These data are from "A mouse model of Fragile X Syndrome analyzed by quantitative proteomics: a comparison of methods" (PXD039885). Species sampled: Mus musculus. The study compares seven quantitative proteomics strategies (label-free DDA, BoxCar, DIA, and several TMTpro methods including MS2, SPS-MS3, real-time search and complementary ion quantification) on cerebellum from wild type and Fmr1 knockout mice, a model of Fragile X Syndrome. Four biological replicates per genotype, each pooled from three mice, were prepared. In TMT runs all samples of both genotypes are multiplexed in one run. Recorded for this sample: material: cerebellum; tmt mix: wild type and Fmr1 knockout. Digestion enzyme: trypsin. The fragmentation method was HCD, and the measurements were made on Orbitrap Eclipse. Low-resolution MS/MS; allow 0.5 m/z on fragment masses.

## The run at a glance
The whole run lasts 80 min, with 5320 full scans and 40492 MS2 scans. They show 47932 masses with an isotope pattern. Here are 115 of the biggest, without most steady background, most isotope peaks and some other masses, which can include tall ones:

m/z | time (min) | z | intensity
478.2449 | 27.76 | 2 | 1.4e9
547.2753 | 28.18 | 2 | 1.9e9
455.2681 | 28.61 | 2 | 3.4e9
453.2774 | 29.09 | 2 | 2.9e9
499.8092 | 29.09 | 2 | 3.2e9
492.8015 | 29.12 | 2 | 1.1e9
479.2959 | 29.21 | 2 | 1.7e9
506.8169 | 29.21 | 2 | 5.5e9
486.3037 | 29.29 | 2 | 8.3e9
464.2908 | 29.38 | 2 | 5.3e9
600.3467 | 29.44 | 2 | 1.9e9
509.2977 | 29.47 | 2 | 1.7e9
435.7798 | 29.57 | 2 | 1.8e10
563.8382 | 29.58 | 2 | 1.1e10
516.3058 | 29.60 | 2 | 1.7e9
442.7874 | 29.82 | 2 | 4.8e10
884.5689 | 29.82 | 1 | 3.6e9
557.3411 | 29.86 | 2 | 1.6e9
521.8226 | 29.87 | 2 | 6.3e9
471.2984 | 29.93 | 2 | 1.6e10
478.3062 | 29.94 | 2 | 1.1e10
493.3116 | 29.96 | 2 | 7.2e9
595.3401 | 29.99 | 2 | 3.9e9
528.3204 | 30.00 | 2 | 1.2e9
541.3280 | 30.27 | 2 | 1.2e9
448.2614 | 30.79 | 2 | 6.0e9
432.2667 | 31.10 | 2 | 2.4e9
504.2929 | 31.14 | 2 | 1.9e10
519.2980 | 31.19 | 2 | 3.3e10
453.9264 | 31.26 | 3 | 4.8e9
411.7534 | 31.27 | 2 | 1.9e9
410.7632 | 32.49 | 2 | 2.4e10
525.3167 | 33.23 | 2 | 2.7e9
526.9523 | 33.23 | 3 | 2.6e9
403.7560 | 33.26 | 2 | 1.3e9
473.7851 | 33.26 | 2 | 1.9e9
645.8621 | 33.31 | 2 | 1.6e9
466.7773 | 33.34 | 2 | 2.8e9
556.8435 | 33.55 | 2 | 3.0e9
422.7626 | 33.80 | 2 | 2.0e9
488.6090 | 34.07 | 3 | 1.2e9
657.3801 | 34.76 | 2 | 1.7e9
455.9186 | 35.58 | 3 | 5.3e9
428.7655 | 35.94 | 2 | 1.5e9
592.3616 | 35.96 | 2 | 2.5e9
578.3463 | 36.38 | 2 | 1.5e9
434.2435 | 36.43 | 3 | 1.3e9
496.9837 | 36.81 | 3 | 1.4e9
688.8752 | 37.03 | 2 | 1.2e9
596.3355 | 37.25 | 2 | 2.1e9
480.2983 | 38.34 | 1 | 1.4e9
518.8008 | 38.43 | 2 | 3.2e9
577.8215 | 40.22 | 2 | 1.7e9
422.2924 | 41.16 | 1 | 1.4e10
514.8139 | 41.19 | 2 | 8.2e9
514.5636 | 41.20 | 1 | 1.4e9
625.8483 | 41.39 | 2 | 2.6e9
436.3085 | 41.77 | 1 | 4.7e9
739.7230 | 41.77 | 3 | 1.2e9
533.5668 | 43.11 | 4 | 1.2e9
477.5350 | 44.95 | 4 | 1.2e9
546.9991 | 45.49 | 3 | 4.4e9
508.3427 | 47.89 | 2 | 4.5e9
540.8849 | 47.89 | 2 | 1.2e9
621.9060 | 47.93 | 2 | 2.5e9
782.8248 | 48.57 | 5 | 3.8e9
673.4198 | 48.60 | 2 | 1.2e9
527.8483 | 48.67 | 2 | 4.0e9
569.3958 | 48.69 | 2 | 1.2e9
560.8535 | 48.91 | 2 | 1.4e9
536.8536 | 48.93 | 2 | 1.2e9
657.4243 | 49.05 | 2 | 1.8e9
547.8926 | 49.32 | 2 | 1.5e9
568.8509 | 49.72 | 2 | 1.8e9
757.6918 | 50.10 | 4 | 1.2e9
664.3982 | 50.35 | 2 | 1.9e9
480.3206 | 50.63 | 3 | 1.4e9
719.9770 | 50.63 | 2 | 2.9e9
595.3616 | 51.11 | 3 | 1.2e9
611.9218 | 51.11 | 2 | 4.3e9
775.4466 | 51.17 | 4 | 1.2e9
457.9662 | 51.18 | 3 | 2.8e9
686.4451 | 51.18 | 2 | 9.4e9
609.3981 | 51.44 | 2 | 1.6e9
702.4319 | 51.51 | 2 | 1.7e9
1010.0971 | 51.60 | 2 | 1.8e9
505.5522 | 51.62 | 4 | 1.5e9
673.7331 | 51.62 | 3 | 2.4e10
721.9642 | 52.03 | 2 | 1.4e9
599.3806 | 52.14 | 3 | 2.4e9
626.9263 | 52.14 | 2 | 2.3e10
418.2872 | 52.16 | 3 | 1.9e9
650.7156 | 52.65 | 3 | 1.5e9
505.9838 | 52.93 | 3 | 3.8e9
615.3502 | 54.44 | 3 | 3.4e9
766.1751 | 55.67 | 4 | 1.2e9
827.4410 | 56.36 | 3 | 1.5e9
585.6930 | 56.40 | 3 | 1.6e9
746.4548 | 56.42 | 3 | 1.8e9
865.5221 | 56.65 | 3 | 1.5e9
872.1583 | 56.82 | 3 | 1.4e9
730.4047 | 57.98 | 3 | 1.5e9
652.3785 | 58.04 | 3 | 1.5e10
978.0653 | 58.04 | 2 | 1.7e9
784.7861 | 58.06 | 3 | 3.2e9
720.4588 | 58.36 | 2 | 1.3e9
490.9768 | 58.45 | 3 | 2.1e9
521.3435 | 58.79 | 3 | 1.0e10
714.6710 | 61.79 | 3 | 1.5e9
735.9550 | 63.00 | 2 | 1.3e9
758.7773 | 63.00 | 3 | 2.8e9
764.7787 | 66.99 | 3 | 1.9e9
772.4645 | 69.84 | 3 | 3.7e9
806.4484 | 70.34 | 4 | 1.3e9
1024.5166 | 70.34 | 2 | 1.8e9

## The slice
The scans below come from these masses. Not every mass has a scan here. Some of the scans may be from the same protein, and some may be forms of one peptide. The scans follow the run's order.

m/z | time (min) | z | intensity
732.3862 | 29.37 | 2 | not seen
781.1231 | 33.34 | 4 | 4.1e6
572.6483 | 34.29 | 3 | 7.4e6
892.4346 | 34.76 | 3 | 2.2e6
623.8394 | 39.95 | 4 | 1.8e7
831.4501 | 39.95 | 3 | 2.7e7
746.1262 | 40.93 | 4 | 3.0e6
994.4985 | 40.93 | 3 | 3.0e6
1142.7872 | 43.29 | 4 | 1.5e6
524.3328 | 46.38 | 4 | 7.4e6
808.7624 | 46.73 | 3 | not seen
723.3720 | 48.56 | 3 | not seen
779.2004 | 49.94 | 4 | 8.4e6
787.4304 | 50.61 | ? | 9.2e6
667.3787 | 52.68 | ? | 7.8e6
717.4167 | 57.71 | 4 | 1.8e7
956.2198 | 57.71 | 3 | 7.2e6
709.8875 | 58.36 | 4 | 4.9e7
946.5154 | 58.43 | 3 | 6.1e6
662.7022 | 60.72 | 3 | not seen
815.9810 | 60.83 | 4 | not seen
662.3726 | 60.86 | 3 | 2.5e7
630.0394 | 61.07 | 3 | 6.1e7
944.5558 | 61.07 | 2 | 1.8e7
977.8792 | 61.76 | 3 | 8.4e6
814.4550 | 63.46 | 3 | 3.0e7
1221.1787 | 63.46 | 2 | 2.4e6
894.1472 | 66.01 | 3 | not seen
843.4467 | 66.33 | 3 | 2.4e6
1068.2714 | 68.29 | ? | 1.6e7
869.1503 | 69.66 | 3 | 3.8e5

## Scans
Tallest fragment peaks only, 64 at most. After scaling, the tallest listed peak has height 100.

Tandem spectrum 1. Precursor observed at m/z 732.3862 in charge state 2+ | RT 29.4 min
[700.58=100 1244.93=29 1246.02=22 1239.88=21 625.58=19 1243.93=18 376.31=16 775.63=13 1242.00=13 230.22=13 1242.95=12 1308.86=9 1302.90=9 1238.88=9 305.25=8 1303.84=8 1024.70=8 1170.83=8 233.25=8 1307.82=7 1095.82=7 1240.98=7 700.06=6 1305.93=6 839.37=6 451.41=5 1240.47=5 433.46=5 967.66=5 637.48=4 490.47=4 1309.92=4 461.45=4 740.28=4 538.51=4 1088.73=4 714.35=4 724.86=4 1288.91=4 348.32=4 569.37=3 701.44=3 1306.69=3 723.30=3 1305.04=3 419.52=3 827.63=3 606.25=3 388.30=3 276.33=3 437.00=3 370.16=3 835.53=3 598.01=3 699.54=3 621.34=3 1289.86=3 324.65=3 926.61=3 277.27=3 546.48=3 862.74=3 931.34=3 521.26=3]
Shortlist:
  (tmtpro)-AGGM(ox)SDSSK(tmtpro) | probable, 90%
Protein: Golgi-specific brefeldin A-resistance guanine nucleotide exchange factor 1 (Gbf1, Q6DFZ1)
Identified fragments: 451.41: y1, 538.51: y2, 625.58: y3, 827.63: y5, 1088.73: y8, 376.31: b1, 490.47: b3, 637.48: b4, 839.37: b6, 926.61: b7, 348.32: a1

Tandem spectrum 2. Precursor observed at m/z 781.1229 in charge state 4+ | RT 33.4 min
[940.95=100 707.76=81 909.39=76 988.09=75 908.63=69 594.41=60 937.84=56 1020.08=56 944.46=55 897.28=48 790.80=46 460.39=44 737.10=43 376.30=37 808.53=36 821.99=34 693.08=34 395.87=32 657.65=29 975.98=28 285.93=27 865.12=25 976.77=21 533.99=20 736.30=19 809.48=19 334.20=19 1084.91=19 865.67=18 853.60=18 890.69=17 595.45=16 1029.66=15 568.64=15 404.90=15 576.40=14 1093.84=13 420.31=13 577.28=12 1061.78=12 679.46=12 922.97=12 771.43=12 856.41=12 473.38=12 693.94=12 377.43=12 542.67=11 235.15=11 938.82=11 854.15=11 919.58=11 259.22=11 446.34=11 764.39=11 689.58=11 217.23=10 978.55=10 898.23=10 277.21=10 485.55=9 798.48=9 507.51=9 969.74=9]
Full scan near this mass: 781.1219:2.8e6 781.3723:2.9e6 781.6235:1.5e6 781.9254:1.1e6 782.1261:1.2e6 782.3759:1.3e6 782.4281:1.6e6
Shortlist:
  (tmtpro)-DSSLTEM(ox)SASSM(ox)SSAGSTVASAGPSARPR | confident, 99%
Protein: Serine/threonine-protein kinase MARK1 (Mark1, Q8VHJ5)
Identified fragments: 969.74: y10, 657.65: y14++, 693.08: y15++, 853.60: y18++, 897.28: y19++, 940.95: y20++, 420.31: b1, 507.51: b2, 594.41: b3, 707.76: b4, 808.53: b5, 937.84: b6, 576.40: b3-H2O, 689.58: b4-H2O, 919.58: b6-H2O, 485.55: y10++ or y16-H2O+++, 595.45: b3 iso1, 809.48: b5 iso1, 938.82: b6 iso1

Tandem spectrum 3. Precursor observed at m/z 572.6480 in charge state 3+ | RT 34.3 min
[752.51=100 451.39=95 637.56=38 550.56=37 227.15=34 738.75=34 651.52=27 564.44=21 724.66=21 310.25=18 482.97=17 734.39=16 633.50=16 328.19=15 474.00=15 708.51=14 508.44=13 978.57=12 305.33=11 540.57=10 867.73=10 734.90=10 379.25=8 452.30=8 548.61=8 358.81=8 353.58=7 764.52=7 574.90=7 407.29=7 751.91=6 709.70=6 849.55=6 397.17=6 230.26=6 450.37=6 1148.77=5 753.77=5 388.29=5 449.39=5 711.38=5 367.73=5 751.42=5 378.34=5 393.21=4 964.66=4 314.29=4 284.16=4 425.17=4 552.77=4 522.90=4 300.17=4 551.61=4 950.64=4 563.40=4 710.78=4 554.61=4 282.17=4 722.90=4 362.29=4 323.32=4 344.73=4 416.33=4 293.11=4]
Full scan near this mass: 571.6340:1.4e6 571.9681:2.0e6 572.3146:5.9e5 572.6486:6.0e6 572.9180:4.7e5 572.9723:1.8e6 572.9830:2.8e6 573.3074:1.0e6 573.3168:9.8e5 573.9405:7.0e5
Shortlist:
  (tmtpro)-GSDSTPETSVK(tmtpro) | confident, 99%
Protein: Zinc finger RNA binding protein 2 (Zfr2, E9Q5M4)
Identified fragments: 451.39: y1, 550.56: y2, 637.56: y3, 738.75: y4, 867.73: y5, 964.66: y6, 482.97: y6++, 362.29: b1, 449.39: b2, 564.44: b3, 651.52: b4, 752.51: b5, 849.55: b6, 978.57: b7, 540.57: b8++, 474.00: y6-H2O++, 416.33: b6-H2O++, 574.90: b9-H2O++, 633.50: b10++ or b4-H2O, 452.30: y1 iso1, 551.61: y2 iso1

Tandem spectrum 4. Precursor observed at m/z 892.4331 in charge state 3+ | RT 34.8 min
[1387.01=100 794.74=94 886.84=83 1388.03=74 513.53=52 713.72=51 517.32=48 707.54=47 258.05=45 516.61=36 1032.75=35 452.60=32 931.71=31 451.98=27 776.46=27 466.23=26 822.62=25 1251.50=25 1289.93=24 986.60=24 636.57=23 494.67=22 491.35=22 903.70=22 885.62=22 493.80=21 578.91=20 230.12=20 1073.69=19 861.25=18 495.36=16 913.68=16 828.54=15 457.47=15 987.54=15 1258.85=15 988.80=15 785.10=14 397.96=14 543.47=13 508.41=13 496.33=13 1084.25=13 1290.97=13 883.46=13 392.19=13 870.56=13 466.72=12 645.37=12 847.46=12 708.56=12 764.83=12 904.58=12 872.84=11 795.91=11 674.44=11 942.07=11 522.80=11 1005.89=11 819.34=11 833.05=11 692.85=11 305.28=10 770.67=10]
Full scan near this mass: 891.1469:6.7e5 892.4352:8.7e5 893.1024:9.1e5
Shortlist:
  (tmtpro)-SVSESHTPC(cam)PSESTGDTVPLQR | confident, 99%
Protein: TBC1 domain family member 22A (Tbc1d22a, Q8R5A6)
Identified fragments: 513.53: y4, 713.72: y6, 828.54: y7, 885.62: y8, 986.60: y9, 1073.69: y10, 822.62: y15++, 491.35: b2, 707.54: b4, 794.74: b5, 931.71: b6, 466.72: b6++, 1251.50: b21++, 913.68: b6-H2O, 903.70: a6, 645.37: y12++ or b9++, 1032.75: b7 or b17++, 1289.93: y12 or b9, 1387.01: y13 or b10, 886.84: prec-H2O+++, 708.56: b4 iso1, 795.91: b5 iso1, 987.54: y9 iso1

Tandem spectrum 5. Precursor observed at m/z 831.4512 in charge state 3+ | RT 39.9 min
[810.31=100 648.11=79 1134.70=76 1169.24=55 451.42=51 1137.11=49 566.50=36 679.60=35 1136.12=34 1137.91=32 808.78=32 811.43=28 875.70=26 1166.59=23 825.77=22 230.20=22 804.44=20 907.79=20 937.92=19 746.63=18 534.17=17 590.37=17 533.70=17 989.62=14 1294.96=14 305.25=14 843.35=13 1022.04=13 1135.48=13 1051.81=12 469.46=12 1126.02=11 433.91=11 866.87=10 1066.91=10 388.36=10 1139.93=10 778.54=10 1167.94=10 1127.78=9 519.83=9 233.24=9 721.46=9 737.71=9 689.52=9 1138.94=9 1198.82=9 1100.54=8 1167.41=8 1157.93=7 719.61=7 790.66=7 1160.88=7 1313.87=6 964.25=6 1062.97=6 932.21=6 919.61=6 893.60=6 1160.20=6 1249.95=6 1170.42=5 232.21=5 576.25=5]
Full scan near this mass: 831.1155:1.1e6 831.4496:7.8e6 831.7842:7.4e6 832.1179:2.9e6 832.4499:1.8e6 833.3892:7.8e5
Shortlist:
  (tmtpro)-K(tmtpro)EAELDM(ox)NEELDK(tmtpro) | confident, 99%
Protein: Platelet-activating factor acetylhydrolase IB subunit beta (Pafah1b1, P63005)
Identified fragments: 451.42: y1, 566.50: y2, 679.60: y3, 808.78: y4, 1051.81: y6, 1198.82: y7, 1313.87: y8, 737.71: b1, 866.87: b2, 433.91: b2++, 1066.91: b4, 534.17: b4++, 1294.96: b6, 648.11: b6++, 721.46: b7++, 843.35: b9++, 907.79: b10++, 964.25: b11++, 790.66: y4-H2O, 469.46: b3++ or y5++, 778.54: y10++ or b8++, 937.92: b3 or y5, 825.77: prec-H2O+++

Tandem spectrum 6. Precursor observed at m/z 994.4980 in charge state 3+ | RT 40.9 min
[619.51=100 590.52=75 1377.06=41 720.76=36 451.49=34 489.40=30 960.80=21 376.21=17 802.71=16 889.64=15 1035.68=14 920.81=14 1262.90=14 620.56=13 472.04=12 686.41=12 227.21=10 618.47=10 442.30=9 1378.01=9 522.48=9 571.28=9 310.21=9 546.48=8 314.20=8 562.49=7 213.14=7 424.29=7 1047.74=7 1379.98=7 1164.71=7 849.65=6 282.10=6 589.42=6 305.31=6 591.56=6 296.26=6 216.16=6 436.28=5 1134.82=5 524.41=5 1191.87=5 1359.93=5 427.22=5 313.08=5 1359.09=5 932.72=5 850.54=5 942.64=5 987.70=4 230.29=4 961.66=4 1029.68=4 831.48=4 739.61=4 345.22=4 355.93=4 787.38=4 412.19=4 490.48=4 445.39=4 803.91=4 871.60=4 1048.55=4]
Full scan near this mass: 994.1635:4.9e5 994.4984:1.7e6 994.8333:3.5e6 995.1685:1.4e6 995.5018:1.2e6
Shortlist:
  (tmtpro)-ALTPDSASSGANPESQEDAETPAK(tmtpro) | confident, 99%
Protein: Pleckstrin homology domain-containing family O member 2 (Plekho2, Q8K124)
Identified fragments: 451.49: y1, 522.48: y2, 619.51: y3, 310.21: y3++, 720.76: y4, 849.65: y5, 920.81: y6, 1035.68: y7, 1164.71: y8, 1379.98: y10, 376.21: b1, 489.40: b2, 590.52: b3, 802.71: b5, 889.64: b6, 960.80: b7, 1047.74: b8, 1134.82: b9, 1191.87: b10, 1262.90: b11, 1377.06: b12, 871.60: b6-H2O, 942.64: b7-H2O, 1029.68: b8-H2O, 562.49: a3, 932.72: a7, 490.48: b2 iso1, 591.56: b3 iso1, 620.56: y3 iso1, 961.66: b7 iso1, 1048.55: b8 iso1, 1378.01: b12 iso1

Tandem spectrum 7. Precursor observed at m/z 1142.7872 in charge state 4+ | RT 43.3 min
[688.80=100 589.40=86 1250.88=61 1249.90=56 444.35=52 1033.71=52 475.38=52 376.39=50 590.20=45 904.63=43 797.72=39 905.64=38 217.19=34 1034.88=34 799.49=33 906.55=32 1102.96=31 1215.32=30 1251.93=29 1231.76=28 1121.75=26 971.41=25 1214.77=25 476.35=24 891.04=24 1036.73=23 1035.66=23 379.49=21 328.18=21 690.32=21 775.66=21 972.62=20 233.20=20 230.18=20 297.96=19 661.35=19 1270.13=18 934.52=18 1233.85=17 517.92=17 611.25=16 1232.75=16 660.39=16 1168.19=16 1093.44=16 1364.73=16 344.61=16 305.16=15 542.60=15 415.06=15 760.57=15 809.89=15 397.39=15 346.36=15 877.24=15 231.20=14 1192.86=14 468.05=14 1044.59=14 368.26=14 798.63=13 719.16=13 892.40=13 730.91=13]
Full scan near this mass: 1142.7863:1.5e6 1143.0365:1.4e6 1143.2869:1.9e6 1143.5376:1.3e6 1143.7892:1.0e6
Shortlist:
  (tmtpro)-AVNVSEESEWTENSFQGGQEDGGDDK(tmtpro)ETHGEC(cam)K(tmtpro) | confident, 99%
Protein: Protein phosphatase 1E (Ppm1e, Q80TL0)
Identified fragments: 611.25: y2, 797.72: y4, 934.52: y5, 468.05: y5++, 971.41: y12++, 1093.44: y14++, 376.39: b1, 475.38: b2, 589.40: b3, 688.80: b4, 775.66: b5, 904.63: b6, 1033.71: b7, 1249.90: b9, 1192.86: b19++, 1231.76: b9-H2O, 798.63: y4 iso1, 1034.88: b7 iso1

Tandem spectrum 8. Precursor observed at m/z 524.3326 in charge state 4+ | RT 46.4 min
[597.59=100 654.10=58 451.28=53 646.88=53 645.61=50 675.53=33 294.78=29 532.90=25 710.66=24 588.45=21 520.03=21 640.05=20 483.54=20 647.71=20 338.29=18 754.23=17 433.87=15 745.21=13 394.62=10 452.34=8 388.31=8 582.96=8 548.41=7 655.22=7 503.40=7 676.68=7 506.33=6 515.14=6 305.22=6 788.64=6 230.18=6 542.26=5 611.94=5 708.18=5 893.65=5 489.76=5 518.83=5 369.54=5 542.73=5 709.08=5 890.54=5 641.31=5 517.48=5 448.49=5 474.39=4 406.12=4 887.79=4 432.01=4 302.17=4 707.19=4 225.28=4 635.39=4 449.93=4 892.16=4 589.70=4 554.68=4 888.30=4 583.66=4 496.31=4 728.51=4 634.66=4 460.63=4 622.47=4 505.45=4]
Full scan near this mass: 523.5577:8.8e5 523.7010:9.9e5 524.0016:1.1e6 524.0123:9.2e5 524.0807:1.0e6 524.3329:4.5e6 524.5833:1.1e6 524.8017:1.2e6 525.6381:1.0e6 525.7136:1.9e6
Shortlist:
  (tmtpro)-K(tmtpro)EVVEILSHK(tmtpro) | confident, 99%
Protein: Delphilin (Grid2ip, Q0QWG9)
Identified fragments: 451.28: y1, 588.45: y2, 294.78: y2++, 675.53: y3, 788.64: y4, 433.87: b2++, 483.54: b3++, 532.90: b4++, 597.59: b5++, 654.10: b6++, 710.66: b7++, 754.23: b8++, 745.21: b8-H2O++, 338.29: y3++ or y6-H2O+++, 520.03: prec-H2O++++, 452.34: y1 iso1, 676.68: y3 iso1

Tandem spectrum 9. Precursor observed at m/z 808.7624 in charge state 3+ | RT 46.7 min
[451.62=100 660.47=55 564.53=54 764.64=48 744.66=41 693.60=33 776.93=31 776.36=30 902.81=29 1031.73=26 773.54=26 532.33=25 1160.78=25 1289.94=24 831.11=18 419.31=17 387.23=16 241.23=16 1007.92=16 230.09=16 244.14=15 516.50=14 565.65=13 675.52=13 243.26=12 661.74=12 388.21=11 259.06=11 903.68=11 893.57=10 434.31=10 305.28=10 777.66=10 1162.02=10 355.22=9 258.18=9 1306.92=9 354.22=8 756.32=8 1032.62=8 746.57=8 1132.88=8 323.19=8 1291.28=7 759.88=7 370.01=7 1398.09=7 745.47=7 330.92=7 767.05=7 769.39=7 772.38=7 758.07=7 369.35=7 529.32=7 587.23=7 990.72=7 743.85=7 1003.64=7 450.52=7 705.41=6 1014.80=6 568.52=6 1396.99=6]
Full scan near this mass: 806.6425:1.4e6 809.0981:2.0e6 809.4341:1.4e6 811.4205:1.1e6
Shortlist:
  (tmtpro)-NLQLEEEEQNEAELK(tmtpro) | confident, 99%
Protein: NEDD8 ultimate buster 1 (Nub1, P54729)
Identified fragments: 451.62: y1, 564.53: y2, 693.60: y3, 764.64: y4, 893.57: y5, 1007.92: y6, 568.52: y7++, 419.31: b1, 532.33: b2, 660.47: b3, 773.54: b4, 902.81: b5, 1031.73: b6, 516.50: b6++, 1160.78: b7, 1289.94: b8, 831.11: b11++, 434.31: y1-NH3, 675.52: y3-H2O, 746.57: y4-H2O, 990.72: y6-NH3, 1014.80: b6-NH3, 565.65: y2 iso1, 903.68: b5 iso1, 1032.62: b6 iso1

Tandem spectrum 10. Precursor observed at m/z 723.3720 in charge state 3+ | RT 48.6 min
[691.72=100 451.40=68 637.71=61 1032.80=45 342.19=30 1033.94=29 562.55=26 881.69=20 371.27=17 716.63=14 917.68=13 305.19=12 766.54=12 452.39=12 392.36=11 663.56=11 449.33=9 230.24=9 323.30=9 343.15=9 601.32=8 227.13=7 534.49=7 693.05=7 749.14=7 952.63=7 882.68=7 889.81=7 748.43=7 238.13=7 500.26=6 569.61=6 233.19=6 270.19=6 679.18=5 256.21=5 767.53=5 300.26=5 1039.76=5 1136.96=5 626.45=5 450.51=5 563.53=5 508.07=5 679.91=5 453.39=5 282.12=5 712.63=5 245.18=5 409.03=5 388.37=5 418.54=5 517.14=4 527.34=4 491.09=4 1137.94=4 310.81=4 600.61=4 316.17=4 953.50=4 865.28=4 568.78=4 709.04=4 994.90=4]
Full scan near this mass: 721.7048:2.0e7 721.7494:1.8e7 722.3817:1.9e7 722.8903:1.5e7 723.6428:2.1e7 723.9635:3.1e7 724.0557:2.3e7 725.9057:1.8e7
Shortlist:
  (tmtpro)-SGLEPEDPSADEWK(tmtpro) | confident, 99%
Protein: Sorbin and SH3 domain-containing protein 1 (Sorbs1, Q62417)
Identified fragments: 451.40: y1, 637.71: y2, 881.69: y4, 952.63: y5, 1039.76: y6, 1136.96: y7, 626.45: y8++, 392.36: b1, 449.33: b2, 562.55: b3, 917.68: b6, 1032.80: b7, 534.49: a3, 663.56: a4, 766.54: y3 or b12++, 452.39: y1 iso1, 563.53: b3 iso1, 882.68: y4 iso1, 953.50: y5 iso1, 1033.94: b7 iso1, 1137.94: y7 iso1

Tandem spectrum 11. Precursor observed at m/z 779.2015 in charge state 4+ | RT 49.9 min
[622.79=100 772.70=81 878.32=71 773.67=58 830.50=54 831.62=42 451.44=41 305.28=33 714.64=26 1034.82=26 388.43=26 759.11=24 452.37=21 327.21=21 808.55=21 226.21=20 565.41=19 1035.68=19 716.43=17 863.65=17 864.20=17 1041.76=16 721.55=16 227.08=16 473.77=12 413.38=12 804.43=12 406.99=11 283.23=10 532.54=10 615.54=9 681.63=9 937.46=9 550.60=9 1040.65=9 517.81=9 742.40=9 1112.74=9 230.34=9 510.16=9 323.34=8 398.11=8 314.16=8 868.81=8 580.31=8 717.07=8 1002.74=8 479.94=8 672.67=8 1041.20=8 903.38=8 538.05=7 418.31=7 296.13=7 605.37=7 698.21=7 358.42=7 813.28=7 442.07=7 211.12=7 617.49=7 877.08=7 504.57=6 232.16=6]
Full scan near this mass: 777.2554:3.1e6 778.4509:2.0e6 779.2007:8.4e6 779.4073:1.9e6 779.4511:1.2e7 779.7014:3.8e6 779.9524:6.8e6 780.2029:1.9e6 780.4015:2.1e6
Shortlist:
  (tmtpro)-FYTNPIAK(tmtpro)PIPQTPESVGNK(tmtpro) | confident, 99%
Protein: Nuclear pore complex protein Nup98-Nup96 (Nup98, Q6PFD9)
Identified fragments: 451.44: y1, 226.21: y1++, 565.41: y2, 283.23: y2++, 721.55: y4, 808.55: y5, 937.46: y6, 615.54: b2, 716.43: b3, 830.50: b4, 772.70: b8++, 605.37: y3-NH3, 868.81: b10-H2O++, 1040.65: b6 or b13++

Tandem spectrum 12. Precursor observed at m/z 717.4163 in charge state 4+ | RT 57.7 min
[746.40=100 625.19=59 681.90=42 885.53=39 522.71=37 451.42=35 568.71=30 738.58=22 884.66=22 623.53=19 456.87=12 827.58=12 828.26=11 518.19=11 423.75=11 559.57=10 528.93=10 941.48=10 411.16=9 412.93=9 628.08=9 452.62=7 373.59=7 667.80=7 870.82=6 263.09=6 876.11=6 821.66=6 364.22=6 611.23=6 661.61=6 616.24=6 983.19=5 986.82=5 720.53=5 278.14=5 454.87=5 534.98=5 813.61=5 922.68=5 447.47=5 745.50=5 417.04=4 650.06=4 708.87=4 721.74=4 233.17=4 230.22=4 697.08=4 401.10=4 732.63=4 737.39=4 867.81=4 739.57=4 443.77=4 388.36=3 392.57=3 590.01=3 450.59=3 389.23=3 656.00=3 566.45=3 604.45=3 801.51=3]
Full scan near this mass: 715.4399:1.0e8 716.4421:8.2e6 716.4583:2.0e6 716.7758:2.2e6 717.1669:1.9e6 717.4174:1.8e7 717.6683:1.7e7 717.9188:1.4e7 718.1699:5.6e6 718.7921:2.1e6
Shortlist:
  (tmtpro)-SK(tmtpro)PLTLLEYNLTM(ox)DTAK(tmtpro) | confident, 99%
Protein: WD repeat-containing protein 7 (Wdr7, Q920I9)
Identified fragments: 451.42: y1, 623.53: y3, 738.58: y4, 885.53: y5, 412.93: b2++, 518.19: b4++, 568.71: b5++, 625.19: b6++, 681.90: b7++, 746.40: b8++, 827.58: b9++, 884.66: b10++, 941.48: b11++, 720.53: y4-H2O, 559.57: b5-H2O++, 739.57: y4 iso1

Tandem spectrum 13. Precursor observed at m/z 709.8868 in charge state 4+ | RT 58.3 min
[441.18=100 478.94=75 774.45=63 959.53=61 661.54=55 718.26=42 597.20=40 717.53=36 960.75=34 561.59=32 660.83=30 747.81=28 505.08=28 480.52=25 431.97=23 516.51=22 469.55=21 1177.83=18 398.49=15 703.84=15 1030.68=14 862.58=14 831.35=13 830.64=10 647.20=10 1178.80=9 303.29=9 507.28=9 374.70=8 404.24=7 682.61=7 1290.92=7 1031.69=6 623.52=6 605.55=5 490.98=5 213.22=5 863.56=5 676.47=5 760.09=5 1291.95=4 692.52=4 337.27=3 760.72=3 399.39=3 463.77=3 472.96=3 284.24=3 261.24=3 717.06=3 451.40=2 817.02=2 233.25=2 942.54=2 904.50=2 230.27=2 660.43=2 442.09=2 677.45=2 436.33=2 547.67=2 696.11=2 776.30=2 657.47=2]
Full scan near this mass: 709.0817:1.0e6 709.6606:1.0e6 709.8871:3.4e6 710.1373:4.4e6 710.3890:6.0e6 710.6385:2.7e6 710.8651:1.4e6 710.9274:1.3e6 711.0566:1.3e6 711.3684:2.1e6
Shortlist:
  (tmtpro)-RLEPAHLAQLLLFAPDADEEQR | confident, 99%
Protein: Delphilin (Grid2ip, Q0QWG9)
Identified fragments: 303.29: y2, 561.59: y4, 676.47: y5, 747.81: y6, 862.58: y7, 431.97: y7++, 959.53: y8, 480.52: y8++, 1030.68: y9, 1177.83: y10, 1290.92: y11, 703.84: b3, 505.08: b6++, 597.20: b8++, 717.53: b10++, 774.45: b11++, 830.64: b12++, 904.50: b13++, 942.54: y8-NH3, 677.45: y5 iso1, 863.56: y7 iso1, 1031.69: y9 iso1, 1178.80: y10 iso1, 1291.95: y11 iso1

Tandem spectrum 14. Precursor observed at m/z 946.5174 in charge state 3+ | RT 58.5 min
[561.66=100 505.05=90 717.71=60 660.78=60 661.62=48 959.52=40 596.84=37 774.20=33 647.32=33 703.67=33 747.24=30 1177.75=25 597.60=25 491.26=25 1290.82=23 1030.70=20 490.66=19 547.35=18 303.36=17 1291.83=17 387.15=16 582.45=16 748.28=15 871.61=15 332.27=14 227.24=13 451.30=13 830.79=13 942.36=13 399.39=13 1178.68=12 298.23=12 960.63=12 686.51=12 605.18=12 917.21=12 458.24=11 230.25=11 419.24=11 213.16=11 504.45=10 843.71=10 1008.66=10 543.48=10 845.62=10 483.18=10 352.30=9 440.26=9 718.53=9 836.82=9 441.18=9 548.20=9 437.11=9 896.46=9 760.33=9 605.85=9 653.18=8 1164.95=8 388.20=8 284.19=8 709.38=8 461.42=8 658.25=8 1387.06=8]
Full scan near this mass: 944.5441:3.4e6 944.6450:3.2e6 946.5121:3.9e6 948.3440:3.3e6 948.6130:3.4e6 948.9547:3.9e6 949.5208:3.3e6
Shortlist:
  (tmtpro)-RLEPAHLAQLLLFAPDADEEQR at M+1 | confident, 99%
Protein: Delphilin (Grid2ip, Q0QWG9)
Identified fragments: 303.36: y2, 959.52: y8, 1030.70: y9, 1177.75: y10, 1290.82: y11, 461.42: b1, 703.67: b3, 871.61: b5, 1008.66: b6, 505.05: b6++, 596.84: b8++, 717.71: b10++, 774.20: b11++, 830.79: b12++, 543.48: y4-H2O, 658.25: y5-H2O, 1387.06: y12-NH3, 843.71: a5, 1164.95: a8, 561.66: y4 or b7++, 845.62: y7-NH3 or b20+++, 960.63: y8 iso1, 1178.68: y10 iso1, 1291.83: y11 iso1

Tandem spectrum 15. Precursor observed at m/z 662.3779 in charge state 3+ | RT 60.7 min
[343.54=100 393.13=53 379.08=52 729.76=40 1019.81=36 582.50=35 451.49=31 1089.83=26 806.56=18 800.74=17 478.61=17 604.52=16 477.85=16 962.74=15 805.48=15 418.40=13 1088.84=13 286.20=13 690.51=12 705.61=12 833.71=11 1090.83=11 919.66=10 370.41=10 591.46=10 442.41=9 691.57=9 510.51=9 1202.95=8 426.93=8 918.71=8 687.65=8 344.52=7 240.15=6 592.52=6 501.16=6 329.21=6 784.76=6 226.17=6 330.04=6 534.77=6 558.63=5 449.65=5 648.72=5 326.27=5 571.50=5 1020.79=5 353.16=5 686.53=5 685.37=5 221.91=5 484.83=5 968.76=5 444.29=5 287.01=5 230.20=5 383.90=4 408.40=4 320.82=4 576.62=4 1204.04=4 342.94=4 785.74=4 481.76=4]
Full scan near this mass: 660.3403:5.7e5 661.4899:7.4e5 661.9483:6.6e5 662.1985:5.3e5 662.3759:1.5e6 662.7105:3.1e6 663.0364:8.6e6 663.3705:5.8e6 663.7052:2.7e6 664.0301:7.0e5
Shortlist:
  (tmtpro)-HENVIGLLDVFTPAR | confident, 99%
Protein: Mitogen-activated protein kinase 14 (Mapk14, P47811)
Identified fragments: 444.29: y4, 591.46: y5, 690.51: y6, 805.48: y7, 918.71: y8, 1088.84: y10, 442.41: b1, 221.91: b1++, 571.50: b2, 286.20: b2++, 685.37: b3, 393.13: b4++, 477.85: b6++, 648.72: b9++, 326.27: y3-NH3, 343.54: b3++ or y3

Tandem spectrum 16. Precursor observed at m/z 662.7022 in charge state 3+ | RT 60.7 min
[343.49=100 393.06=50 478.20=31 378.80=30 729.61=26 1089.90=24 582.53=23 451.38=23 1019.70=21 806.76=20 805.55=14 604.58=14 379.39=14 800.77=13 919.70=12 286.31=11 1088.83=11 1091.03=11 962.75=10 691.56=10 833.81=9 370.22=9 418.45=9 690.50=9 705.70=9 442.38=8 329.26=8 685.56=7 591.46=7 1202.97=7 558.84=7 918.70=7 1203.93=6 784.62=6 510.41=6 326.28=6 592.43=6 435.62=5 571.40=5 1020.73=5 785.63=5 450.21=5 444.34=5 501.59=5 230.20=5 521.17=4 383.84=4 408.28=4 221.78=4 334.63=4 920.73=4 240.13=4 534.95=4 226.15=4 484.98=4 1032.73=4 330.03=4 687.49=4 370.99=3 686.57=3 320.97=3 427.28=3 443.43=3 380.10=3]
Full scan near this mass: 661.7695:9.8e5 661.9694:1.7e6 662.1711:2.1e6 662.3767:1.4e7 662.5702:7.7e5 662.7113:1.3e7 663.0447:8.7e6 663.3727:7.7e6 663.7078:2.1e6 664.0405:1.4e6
Compared with scan 15, this peptide measures about 0.97 Da heavier. Shared peaks include scan 15's b2++, b4++, b6++, y4, y6, y7, y8 and y10.
Shortlist:
  (tmtpro)-HEN(deam)VIGLLDVFTPAR | probable, 85%
Protein: Mitogen-activated protein kinase 14 (Mapk14, P47811)
Identified fragments: 343.49: y3, 444.34: y4, 690.50: y6, 805.55: y7, 918.70: y8, 1088.83: y10, 442.38: b1, 221.78: b1++, 571.40: b2, 286.31: b2++, 393.06: b4++, 478.20: b6++, 534.95: b7++, 326.28: y3-NH3, 582.53: b8-H2O++, 443.43: b1 iso1

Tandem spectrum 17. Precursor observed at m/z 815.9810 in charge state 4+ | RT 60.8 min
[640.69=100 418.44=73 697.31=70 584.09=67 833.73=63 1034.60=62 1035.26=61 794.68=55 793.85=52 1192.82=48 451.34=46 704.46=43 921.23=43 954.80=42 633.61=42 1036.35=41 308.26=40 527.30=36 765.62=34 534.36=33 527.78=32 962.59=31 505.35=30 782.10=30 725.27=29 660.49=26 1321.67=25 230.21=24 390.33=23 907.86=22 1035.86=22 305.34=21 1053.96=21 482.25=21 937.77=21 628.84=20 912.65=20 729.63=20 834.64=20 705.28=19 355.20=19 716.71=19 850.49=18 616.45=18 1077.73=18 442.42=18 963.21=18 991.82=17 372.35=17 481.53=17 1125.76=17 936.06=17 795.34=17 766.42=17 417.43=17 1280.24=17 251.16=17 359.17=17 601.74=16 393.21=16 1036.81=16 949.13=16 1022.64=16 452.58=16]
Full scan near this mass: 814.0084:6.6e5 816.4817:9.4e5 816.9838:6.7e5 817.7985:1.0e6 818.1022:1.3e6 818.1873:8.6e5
Shortlist:
  (tmtpro)-ISQAEEDDQQLLGHLLLVAK(tmtpro)K(tmtpro) | confident, 99%
Protein: Adenosine 5'-monophosphoramidase HINT2 (Hint2, Q9D0S9)
Identified fragments: 451.34: y1, 442.42: y2++, 954.80: y3, 1053.96: y4, 527.78: y4++, 584.09: y5++, 1280.24: y6, 640.69: y6++, 697.31: y7++, 765.62: y8++, 1035.26: y13++, 418.44: b1, 505.35: b2, 633.61: b3, 704.46: b4, 833.73: b5, 962.59: b6, 1077.73: b7, 1192.82: b8, 725.27: b10++, 991.82: b15++, 616.45: b3-NH3, 390.33: a1, 937.77: y3-NH3 or b20+++, 705.28: b4 iso1, 834.64: b5 iso1

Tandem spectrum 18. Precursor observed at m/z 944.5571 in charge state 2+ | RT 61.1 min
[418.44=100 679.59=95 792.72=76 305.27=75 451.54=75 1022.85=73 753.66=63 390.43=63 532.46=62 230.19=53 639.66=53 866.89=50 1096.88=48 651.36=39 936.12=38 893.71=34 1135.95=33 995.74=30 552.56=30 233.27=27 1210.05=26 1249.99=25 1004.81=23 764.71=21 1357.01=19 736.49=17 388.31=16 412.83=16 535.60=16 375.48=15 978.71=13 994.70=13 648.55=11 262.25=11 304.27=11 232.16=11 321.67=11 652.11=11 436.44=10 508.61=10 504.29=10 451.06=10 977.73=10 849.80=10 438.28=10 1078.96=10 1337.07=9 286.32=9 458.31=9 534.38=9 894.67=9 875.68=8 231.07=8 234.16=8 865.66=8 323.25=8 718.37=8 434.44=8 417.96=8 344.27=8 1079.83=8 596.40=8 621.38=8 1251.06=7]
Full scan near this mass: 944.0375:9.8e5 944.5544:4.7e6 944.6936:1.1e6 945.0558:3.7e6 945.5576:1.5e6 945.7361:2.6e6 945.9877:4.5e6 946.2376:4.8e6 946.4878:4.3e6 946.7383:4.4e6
Shortlist:
  (tmtpro)-INFLTELNSTK(tmtpro) | confident, 99%
Protein: Delphilin (Grid2ip, Q0QWG9)
Identified fragments: 451.54: y1, 552.56: y2, 639.66: y3, 753.66: y4, 866.89: y5, 995.74: y6, 1096.88: y7, 1210.05: y8, 1357.01: y9, 418.44: b1, 532.46: b2, 679.59: b3, 792.72: b4, 893.71: b5, 1022.85: b6, 1135.95: b7, 1249.99: b8, 1337.07: b9, 535.60: y2-NH3, 621.38: y3-H2O, 849.80: y5-NH3, 977.73: y6-H2O, 978.71: y6-NH3, 596.40: y8-H2O++, 875.68: b5-H2O, 1004.81: b6-H2O, 390.43: a1, 764.71: a4, 894.67: b5 iso1, 1251.06: b8 iso1

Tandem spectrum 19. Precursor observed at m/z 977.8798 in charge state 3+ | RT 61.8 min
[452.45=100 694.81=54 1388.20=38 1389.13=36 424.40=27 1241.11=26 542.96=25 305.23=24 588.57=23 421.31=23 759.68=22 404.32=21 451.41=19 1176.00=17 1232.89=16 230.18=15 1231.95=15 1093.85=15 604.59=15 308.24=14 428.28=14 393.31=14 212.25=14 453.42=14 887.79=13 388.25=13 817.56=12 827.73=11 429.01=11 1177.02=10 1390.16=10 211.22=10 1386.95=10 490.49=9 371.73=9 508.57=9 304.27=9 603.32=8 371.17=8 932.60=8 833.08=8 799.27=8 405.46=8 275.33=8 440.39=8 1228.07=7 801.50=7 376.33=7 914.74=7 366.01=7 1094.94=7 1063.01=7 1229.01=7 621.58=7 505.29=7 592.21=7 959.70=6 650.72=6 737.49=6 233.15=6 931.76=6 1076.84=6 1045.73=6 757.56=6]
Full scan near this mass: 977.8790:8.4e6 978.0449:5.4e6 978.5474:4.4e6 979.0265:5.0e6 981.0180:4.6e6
Shortlist:
  (tmtpro)-FPPLISINENDPDLMNPIK(tmtpro)R | probable, 90%
Protein: NADH-ubiquinone oxidoreductase chain 5 (Mtnd5, P03921)
Identified fragments: 817.56: y4, 931.76: y5, 1063.01: y6, 1176.00: y7, 588.57: y7++, 1388.20: y9, 694.81: y9++, 1241.11: y19++, 827.73: y19+++, 452.45: b1, 759.68: b4, 959.70: b6, 914.74: y5-NH3, 1045.73: y6-NH3, 1231.95: y19-H2O++, 424.40: a1, 453.42: b1 iso1, 1177.02: y7 iso1, 1389.13: y9 iso1

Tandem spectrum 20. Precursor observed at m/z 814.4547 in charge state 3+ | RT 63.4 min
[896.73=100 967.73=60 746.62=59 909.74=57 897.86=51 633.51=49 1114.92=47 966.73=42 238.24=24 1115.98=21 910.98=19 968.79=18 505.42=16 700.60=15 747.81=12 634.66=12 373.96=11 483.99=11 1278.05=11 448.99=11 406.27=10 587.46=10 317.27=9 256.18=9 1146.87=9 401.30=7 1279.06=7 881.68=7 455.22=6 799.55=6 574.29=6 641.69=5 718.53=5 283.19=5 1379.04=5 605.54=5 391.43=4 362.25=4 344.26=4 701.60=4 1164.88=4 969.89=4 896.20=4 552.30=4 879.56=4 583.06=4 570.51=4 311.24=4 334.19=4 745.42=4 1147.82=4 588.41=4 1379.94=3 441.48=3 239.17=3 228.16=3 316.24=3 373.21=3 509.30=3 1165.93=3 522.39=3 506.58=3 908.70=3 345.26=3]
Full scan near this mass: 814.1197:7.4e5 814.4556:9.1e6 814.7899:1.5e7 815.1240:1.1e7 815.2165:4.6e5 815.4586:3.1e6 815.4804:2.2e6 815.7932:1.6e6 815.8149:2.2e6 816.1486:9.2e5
Shortlist:
  (tmtpro)-TVQLYGPTYFAPVINQVAR | confident, 99%
Protein: Copine-9 (Cpne9, Q1RLL3)
Identified fragments: 587.46: y5, 700.60: y6, 799.55: y7, 896.73: y8, 448.99: y8++, 967.73: y9, 1114.92: y10, 1278.05: y11, 1379.04: y12, 505.42: b2, 633.51: b3, 746.62: b4, 373.96: b4++, 909.74: b5, 966.73: b6, 1164.88: b8, 570.51: y5-NH3, 896.20: y16-H2O++, 1146.87: b8-H2O, 605.54: a3, 881.68: a5, 506.58: b2 iso1, 588.41: y5 iso1, 634.66: b3 iso1, 701.60: y6 iso1, 747.81: b4 iso1, 897.86: y8 iso1, 968.79: y9 iso1, 1115.98: y10 iso1, 1165.93: b8 iso1, 1279.06: y11 iso1, 1379.94: y12 iso1

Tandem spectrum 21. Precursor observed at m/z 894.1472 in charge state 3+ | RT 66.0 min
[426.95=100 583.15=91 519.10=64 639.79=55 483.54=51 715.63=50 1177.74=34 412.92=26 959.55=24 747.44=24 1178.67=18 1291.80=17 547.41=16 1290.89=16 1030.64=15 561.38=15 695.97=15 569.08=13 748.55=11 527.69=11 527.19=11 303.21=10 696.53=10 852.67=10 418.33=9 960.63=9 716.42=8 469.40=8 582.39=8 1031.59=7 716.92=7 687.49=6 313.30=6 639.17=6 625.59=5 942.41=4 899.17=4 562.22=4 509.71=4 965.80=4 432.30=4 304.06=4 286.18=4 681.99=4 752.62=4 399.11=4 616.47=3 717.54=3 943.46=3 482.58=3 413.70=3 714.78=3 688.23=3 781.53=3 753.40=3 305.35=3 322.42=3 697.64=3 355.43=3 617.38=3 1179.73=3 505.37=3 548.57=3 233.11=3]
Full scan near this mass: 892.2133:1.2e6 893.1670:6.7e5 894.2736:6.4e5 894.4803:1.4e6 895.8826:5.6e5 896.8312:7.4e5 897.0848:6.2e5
Relative to scan 13, the neutral mass is about 156.10 Da lighter. Recurring here: scan 13's y2, y4, y6, y8, y9, y10 and y11. Shifted by that mass, divided by the ion's charge: scan 13's b3 to 547.41 (b2 here), b6++ to 426.95 (b5++ here), b8++ to 519.10 (b7++ here), b10++ to 639.79 (b9++ here), b11++ to 695.97 (b10++ here).
Shortlist:
  (tmtpro)-LEPAHLAQLLLFAPDADEEQR | confident, 99%
Protein: Delphilin (Grid2ip, Q0QWG9)
Identified fragments: 303.21: y2, 432.30: y3, 561.38: y4, 747.44: y6, 959.55: y8, 1030.64: y9, 1177.74: y10, 1290.89: y11, 418.33: b1, 547.41: b2, 715.63: b4, 852.67: b5, 426.95: b5++, 965.80: b6, 483.54: b6++, 519.10: b7++, 583.15: b8++, 639.79: b9++, 695.97: b10++, 752.62: b11++, 616.47: a3, 548.57: b2 iso1, 562.22: y4 iso1, 748.55: y6 iso1, 960.63: y8 iso1, 1031.59: y9 iso1, 1178.67: y10 iso1

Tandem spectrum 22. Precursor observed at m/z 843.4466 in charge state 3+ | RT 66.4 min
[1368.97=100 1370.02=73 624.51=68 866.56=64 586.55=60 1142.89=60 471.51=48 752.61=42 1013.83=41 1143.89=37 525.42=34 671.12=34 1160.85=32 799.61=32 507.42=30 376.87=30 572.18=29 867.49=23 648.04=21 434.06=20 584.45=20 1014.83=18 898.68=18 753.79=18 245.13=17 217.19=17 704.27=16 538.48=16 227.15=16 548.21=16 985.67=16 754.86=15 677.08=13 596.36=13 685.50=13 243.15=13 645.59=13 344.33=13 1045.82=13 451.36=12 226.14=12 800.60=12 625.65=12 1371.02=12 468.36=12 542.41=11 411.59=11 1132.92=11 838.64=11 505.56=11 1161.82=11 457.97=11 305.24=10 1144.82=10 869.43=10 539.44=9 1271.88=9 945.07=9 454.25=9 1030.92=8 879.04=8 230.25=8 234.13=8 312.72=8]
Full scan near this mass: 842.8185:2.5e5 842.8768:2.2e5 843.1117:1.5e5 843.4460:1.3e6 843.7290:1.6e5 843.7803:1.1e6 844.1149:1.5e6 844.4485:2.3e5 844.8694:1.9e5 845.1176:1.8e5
Shortlist:
  (tmtpro)-YGVQNFFPEPFVNTLPQAR | confident, 99%
Protein: Eomesodermin homolog (Eomes, O54839)
Identified fragments: 471.51: y4, 584.45: y5, 685.50: y6, 799.61: y7, 898.68: y8, 1045.82: y9, 1142.89: y10, 572.18: y10++, 1271.88: y11, 1368.97: y12, 468.36: b1, 525.42: b2, 624.51: b3, 312.72: b3++, 752.61: b4, 866.56: b5, 1013.83: b6, 1160.85: b7, 838.64: a5, 985.67: a6, 507.42: b2-H2O or b6++, 625.65: b3 iso1, 753.79: b4 iso1, 800.60: y7 iso1, 867.49: b5 iso1, 1014.83: b6 iso1, 1143.89: y10 iso1, 1161.82: b7 iso1, 1370.02: y12 iso1

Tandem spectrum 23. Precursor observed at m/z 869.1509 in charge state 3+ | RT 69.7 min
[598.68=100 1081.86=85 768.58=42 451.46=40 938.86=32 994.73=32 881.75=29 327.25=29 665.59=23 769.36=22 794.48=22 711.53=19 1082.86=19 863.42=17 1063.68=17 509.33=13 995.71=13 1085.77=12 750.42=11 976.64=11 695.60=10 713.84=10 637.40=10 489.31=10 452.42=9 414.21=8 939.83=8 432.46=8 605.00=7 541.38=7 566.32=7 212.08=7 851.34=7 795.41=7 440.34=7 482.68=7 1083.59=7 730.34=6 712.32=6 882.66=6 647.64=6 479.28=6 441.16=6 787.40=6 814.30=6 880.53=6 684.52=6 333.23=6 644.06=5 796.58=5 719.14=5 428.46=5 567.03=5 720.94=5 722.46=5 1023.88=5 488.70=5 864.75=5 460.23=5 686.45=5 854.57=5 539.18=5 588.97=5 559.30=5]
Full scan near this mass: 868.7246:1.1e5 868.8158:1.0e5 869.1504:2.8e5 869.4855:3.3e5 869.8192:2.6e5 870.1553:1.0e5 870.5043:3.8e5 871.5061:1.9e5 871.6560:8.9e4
Shortlist:
  (tmtpro)-SSSVESLSPGGDLFGLGIFK(tmtpro) | confident, 99%
Protein: A-kinase anchor protein 6 (Akap6, Q2VEB4)
Identified fragments: 451.46: y1, 598.68: y2, 711.53: y3, 768.58: y4, 881.75: y5, 938.86: y6, 1085.77: y7, 665.59: b4, 794.48: b5, 994.73: b7, 1081.86: b8, 864.75: y5-NH3, 976.64: b7-H2O, 1063.68: b8-H2O, 695.60: b12-H2O++, 452.42: y1 iso1, 795.41: b5 iso1, 882.66: y5 iso1, 939.83: y6 iso1, 995.71: b7 iso1, 1082.86: b8 iso1

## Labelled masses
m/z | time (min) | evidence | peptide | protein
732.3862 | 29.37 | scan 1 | (tmtpro)-AGGM(ox)SDSSK(tmtpro) | Gbf1
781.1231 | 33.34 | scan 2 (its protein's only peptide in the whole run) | (tmtpro)-DSSLTEM(ox)SASSM(ox)SSAGSTVASAGPSARPR | Mark1 (rests on one peptide)
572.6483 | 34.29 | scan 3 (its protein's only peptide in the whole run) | (tmtpro)-GSDSTPETSVK(tmtpro) | Zfr2 (rests on one peptide)
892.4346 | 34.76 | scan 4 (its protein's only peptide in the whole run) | (tmtpro)-SVSESHTPC(cam)PSESTGDTVPLQR | Tbc1d22a (rests on one peptide)
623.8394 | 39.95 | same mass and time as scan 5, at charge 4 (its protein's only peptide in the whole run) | (tmtpro)-K(tmtpro)EAELDM(ox)NEELDK(tmtpro) | Pafah1b1 (rests on one peptide)
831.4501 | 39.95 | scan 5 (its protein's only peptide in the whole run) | (tmtpro)-K(tmtpro)EAELDM(ox)NEELDK(tmtpro) | Pafah1b1 (rests on one peptide)
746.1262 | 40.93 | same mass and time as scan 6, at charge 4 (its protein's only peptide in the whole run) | (tmtpro)-ALTPDSASSGANPESQEDAETPAK(tmtpro) | Plekho2 (rests on one peptide)
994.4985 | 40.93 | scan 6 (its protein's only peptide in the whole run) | (tmtpro)-ALTPDSASSGANPESQEDAETPAK(tmtpro) | Plekho2 (rests on one peptide)
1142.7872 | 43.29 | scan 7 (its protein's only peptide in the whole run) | (tmtpro)-AVNVSEESEWTENSFQGGQEDGGDDK(tmtpro)ETHGEC(cam)K(tmtpro) | Ppm1e (rests on one peptide)
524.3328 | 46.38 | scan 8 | (tmtpro)-K(tmtpro)EVVEILSHK(tmtpro) | Grid2ip
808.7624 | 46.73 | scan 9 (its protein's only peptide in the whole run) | (tmtpro)-NLQLEEEEQNEAELK(tmtpro) | Nub1 (rests on one peptide)
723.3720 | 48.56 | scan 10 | (tmtpro)-SGLEPEDPSADEWK(tmtpro) | Sorbs1
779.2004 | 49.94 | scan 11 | (tmtpro)-FYTNPIAK(tmtpro)PIPQTPESVGNK(tmtpro) | Nup98
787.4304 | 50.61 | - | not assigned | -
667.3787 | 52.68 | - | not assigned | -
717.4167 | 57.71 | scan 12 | (tmtpro)-SK(tmtpro)PLTLLEYNLTM(ox)DTAK(tmtpro) | Wdr7
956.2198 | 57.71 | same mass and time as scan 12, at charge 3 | (tmtpro)-SK(tmtpro)PLTLLEYNLTM(ox)DTAK(tmtpro) | Wdr7
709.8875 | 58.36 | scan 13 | (tmtpro)-RLEPAHLAQLLLFAPDADEEQR | Grid2ip
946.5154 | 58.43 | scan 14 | (tmtpro)-RLEPAHLAQLLLFAPDADEEQR at M+1 | Grid2ip
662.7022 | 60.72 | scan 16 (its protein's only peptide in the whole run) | (tmtpro)-HEN(deam)VIGLLDVFTPAR | Mapk14 (rests on one peptide)
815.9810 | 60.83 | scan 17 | (tmtpro)-ISQAEEDDQQLLGHLLLVAK(tmtpro)K(tmtpro) | Hint2
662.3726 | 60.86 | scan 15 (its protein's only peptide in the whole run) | (tmtpro)-HENVIGLLDVFTPAR | Mapk14 (rests on one peptide)
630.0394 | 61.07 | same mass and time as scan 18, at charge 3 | (tmtpro)-INFLTELNSTK(tmtpro) | Grid2ip
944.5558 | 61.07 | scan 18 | (tmtpro)-INFLTELNSTK(tmtpro) | Grid2ip
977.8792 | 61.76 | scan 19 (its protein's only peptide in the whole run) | (tmtpro)-FPPLISINENDPDLMNPIK(tmtpro)R | Mtnd5 (rests on one peptide)
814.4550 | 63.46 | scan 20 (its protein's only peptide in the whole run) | (tmtpro)-TVQLYGPTYFAPVINQVAR | Cpne9 (rests on one peptide)
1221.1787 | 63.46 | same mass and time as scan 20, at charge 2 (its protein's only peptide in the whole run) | (tmtpro)-TVQLYGPTYFAPVINQVAR | Cpne9 (rests on one peptide)
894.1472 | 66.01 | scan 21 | (tmtpro)-LEPAHLAQLLLFAPDADEEQR | Grid2ip
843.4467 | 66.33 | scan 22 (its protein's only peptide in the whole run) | (tmtpro)-YGVQNFFPEPFVNTLPQAR | Eomes (rests on one peptide)
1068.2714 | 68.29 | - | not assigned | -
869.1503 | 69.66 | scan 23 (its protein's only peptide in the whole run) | (tmtpro)-SSSVESLSPGGDLFGLGIFK(tmtpro) | Akap6 (rests on one peptide)

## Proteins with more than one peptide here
- Scans 8, 13, 14, 18 and 21: 4 peptides of Delphilin (Grid2ip, Q0QWG9). These scans cover residues 881-890, 920-941 and 1037-1047 of its 1203 residues.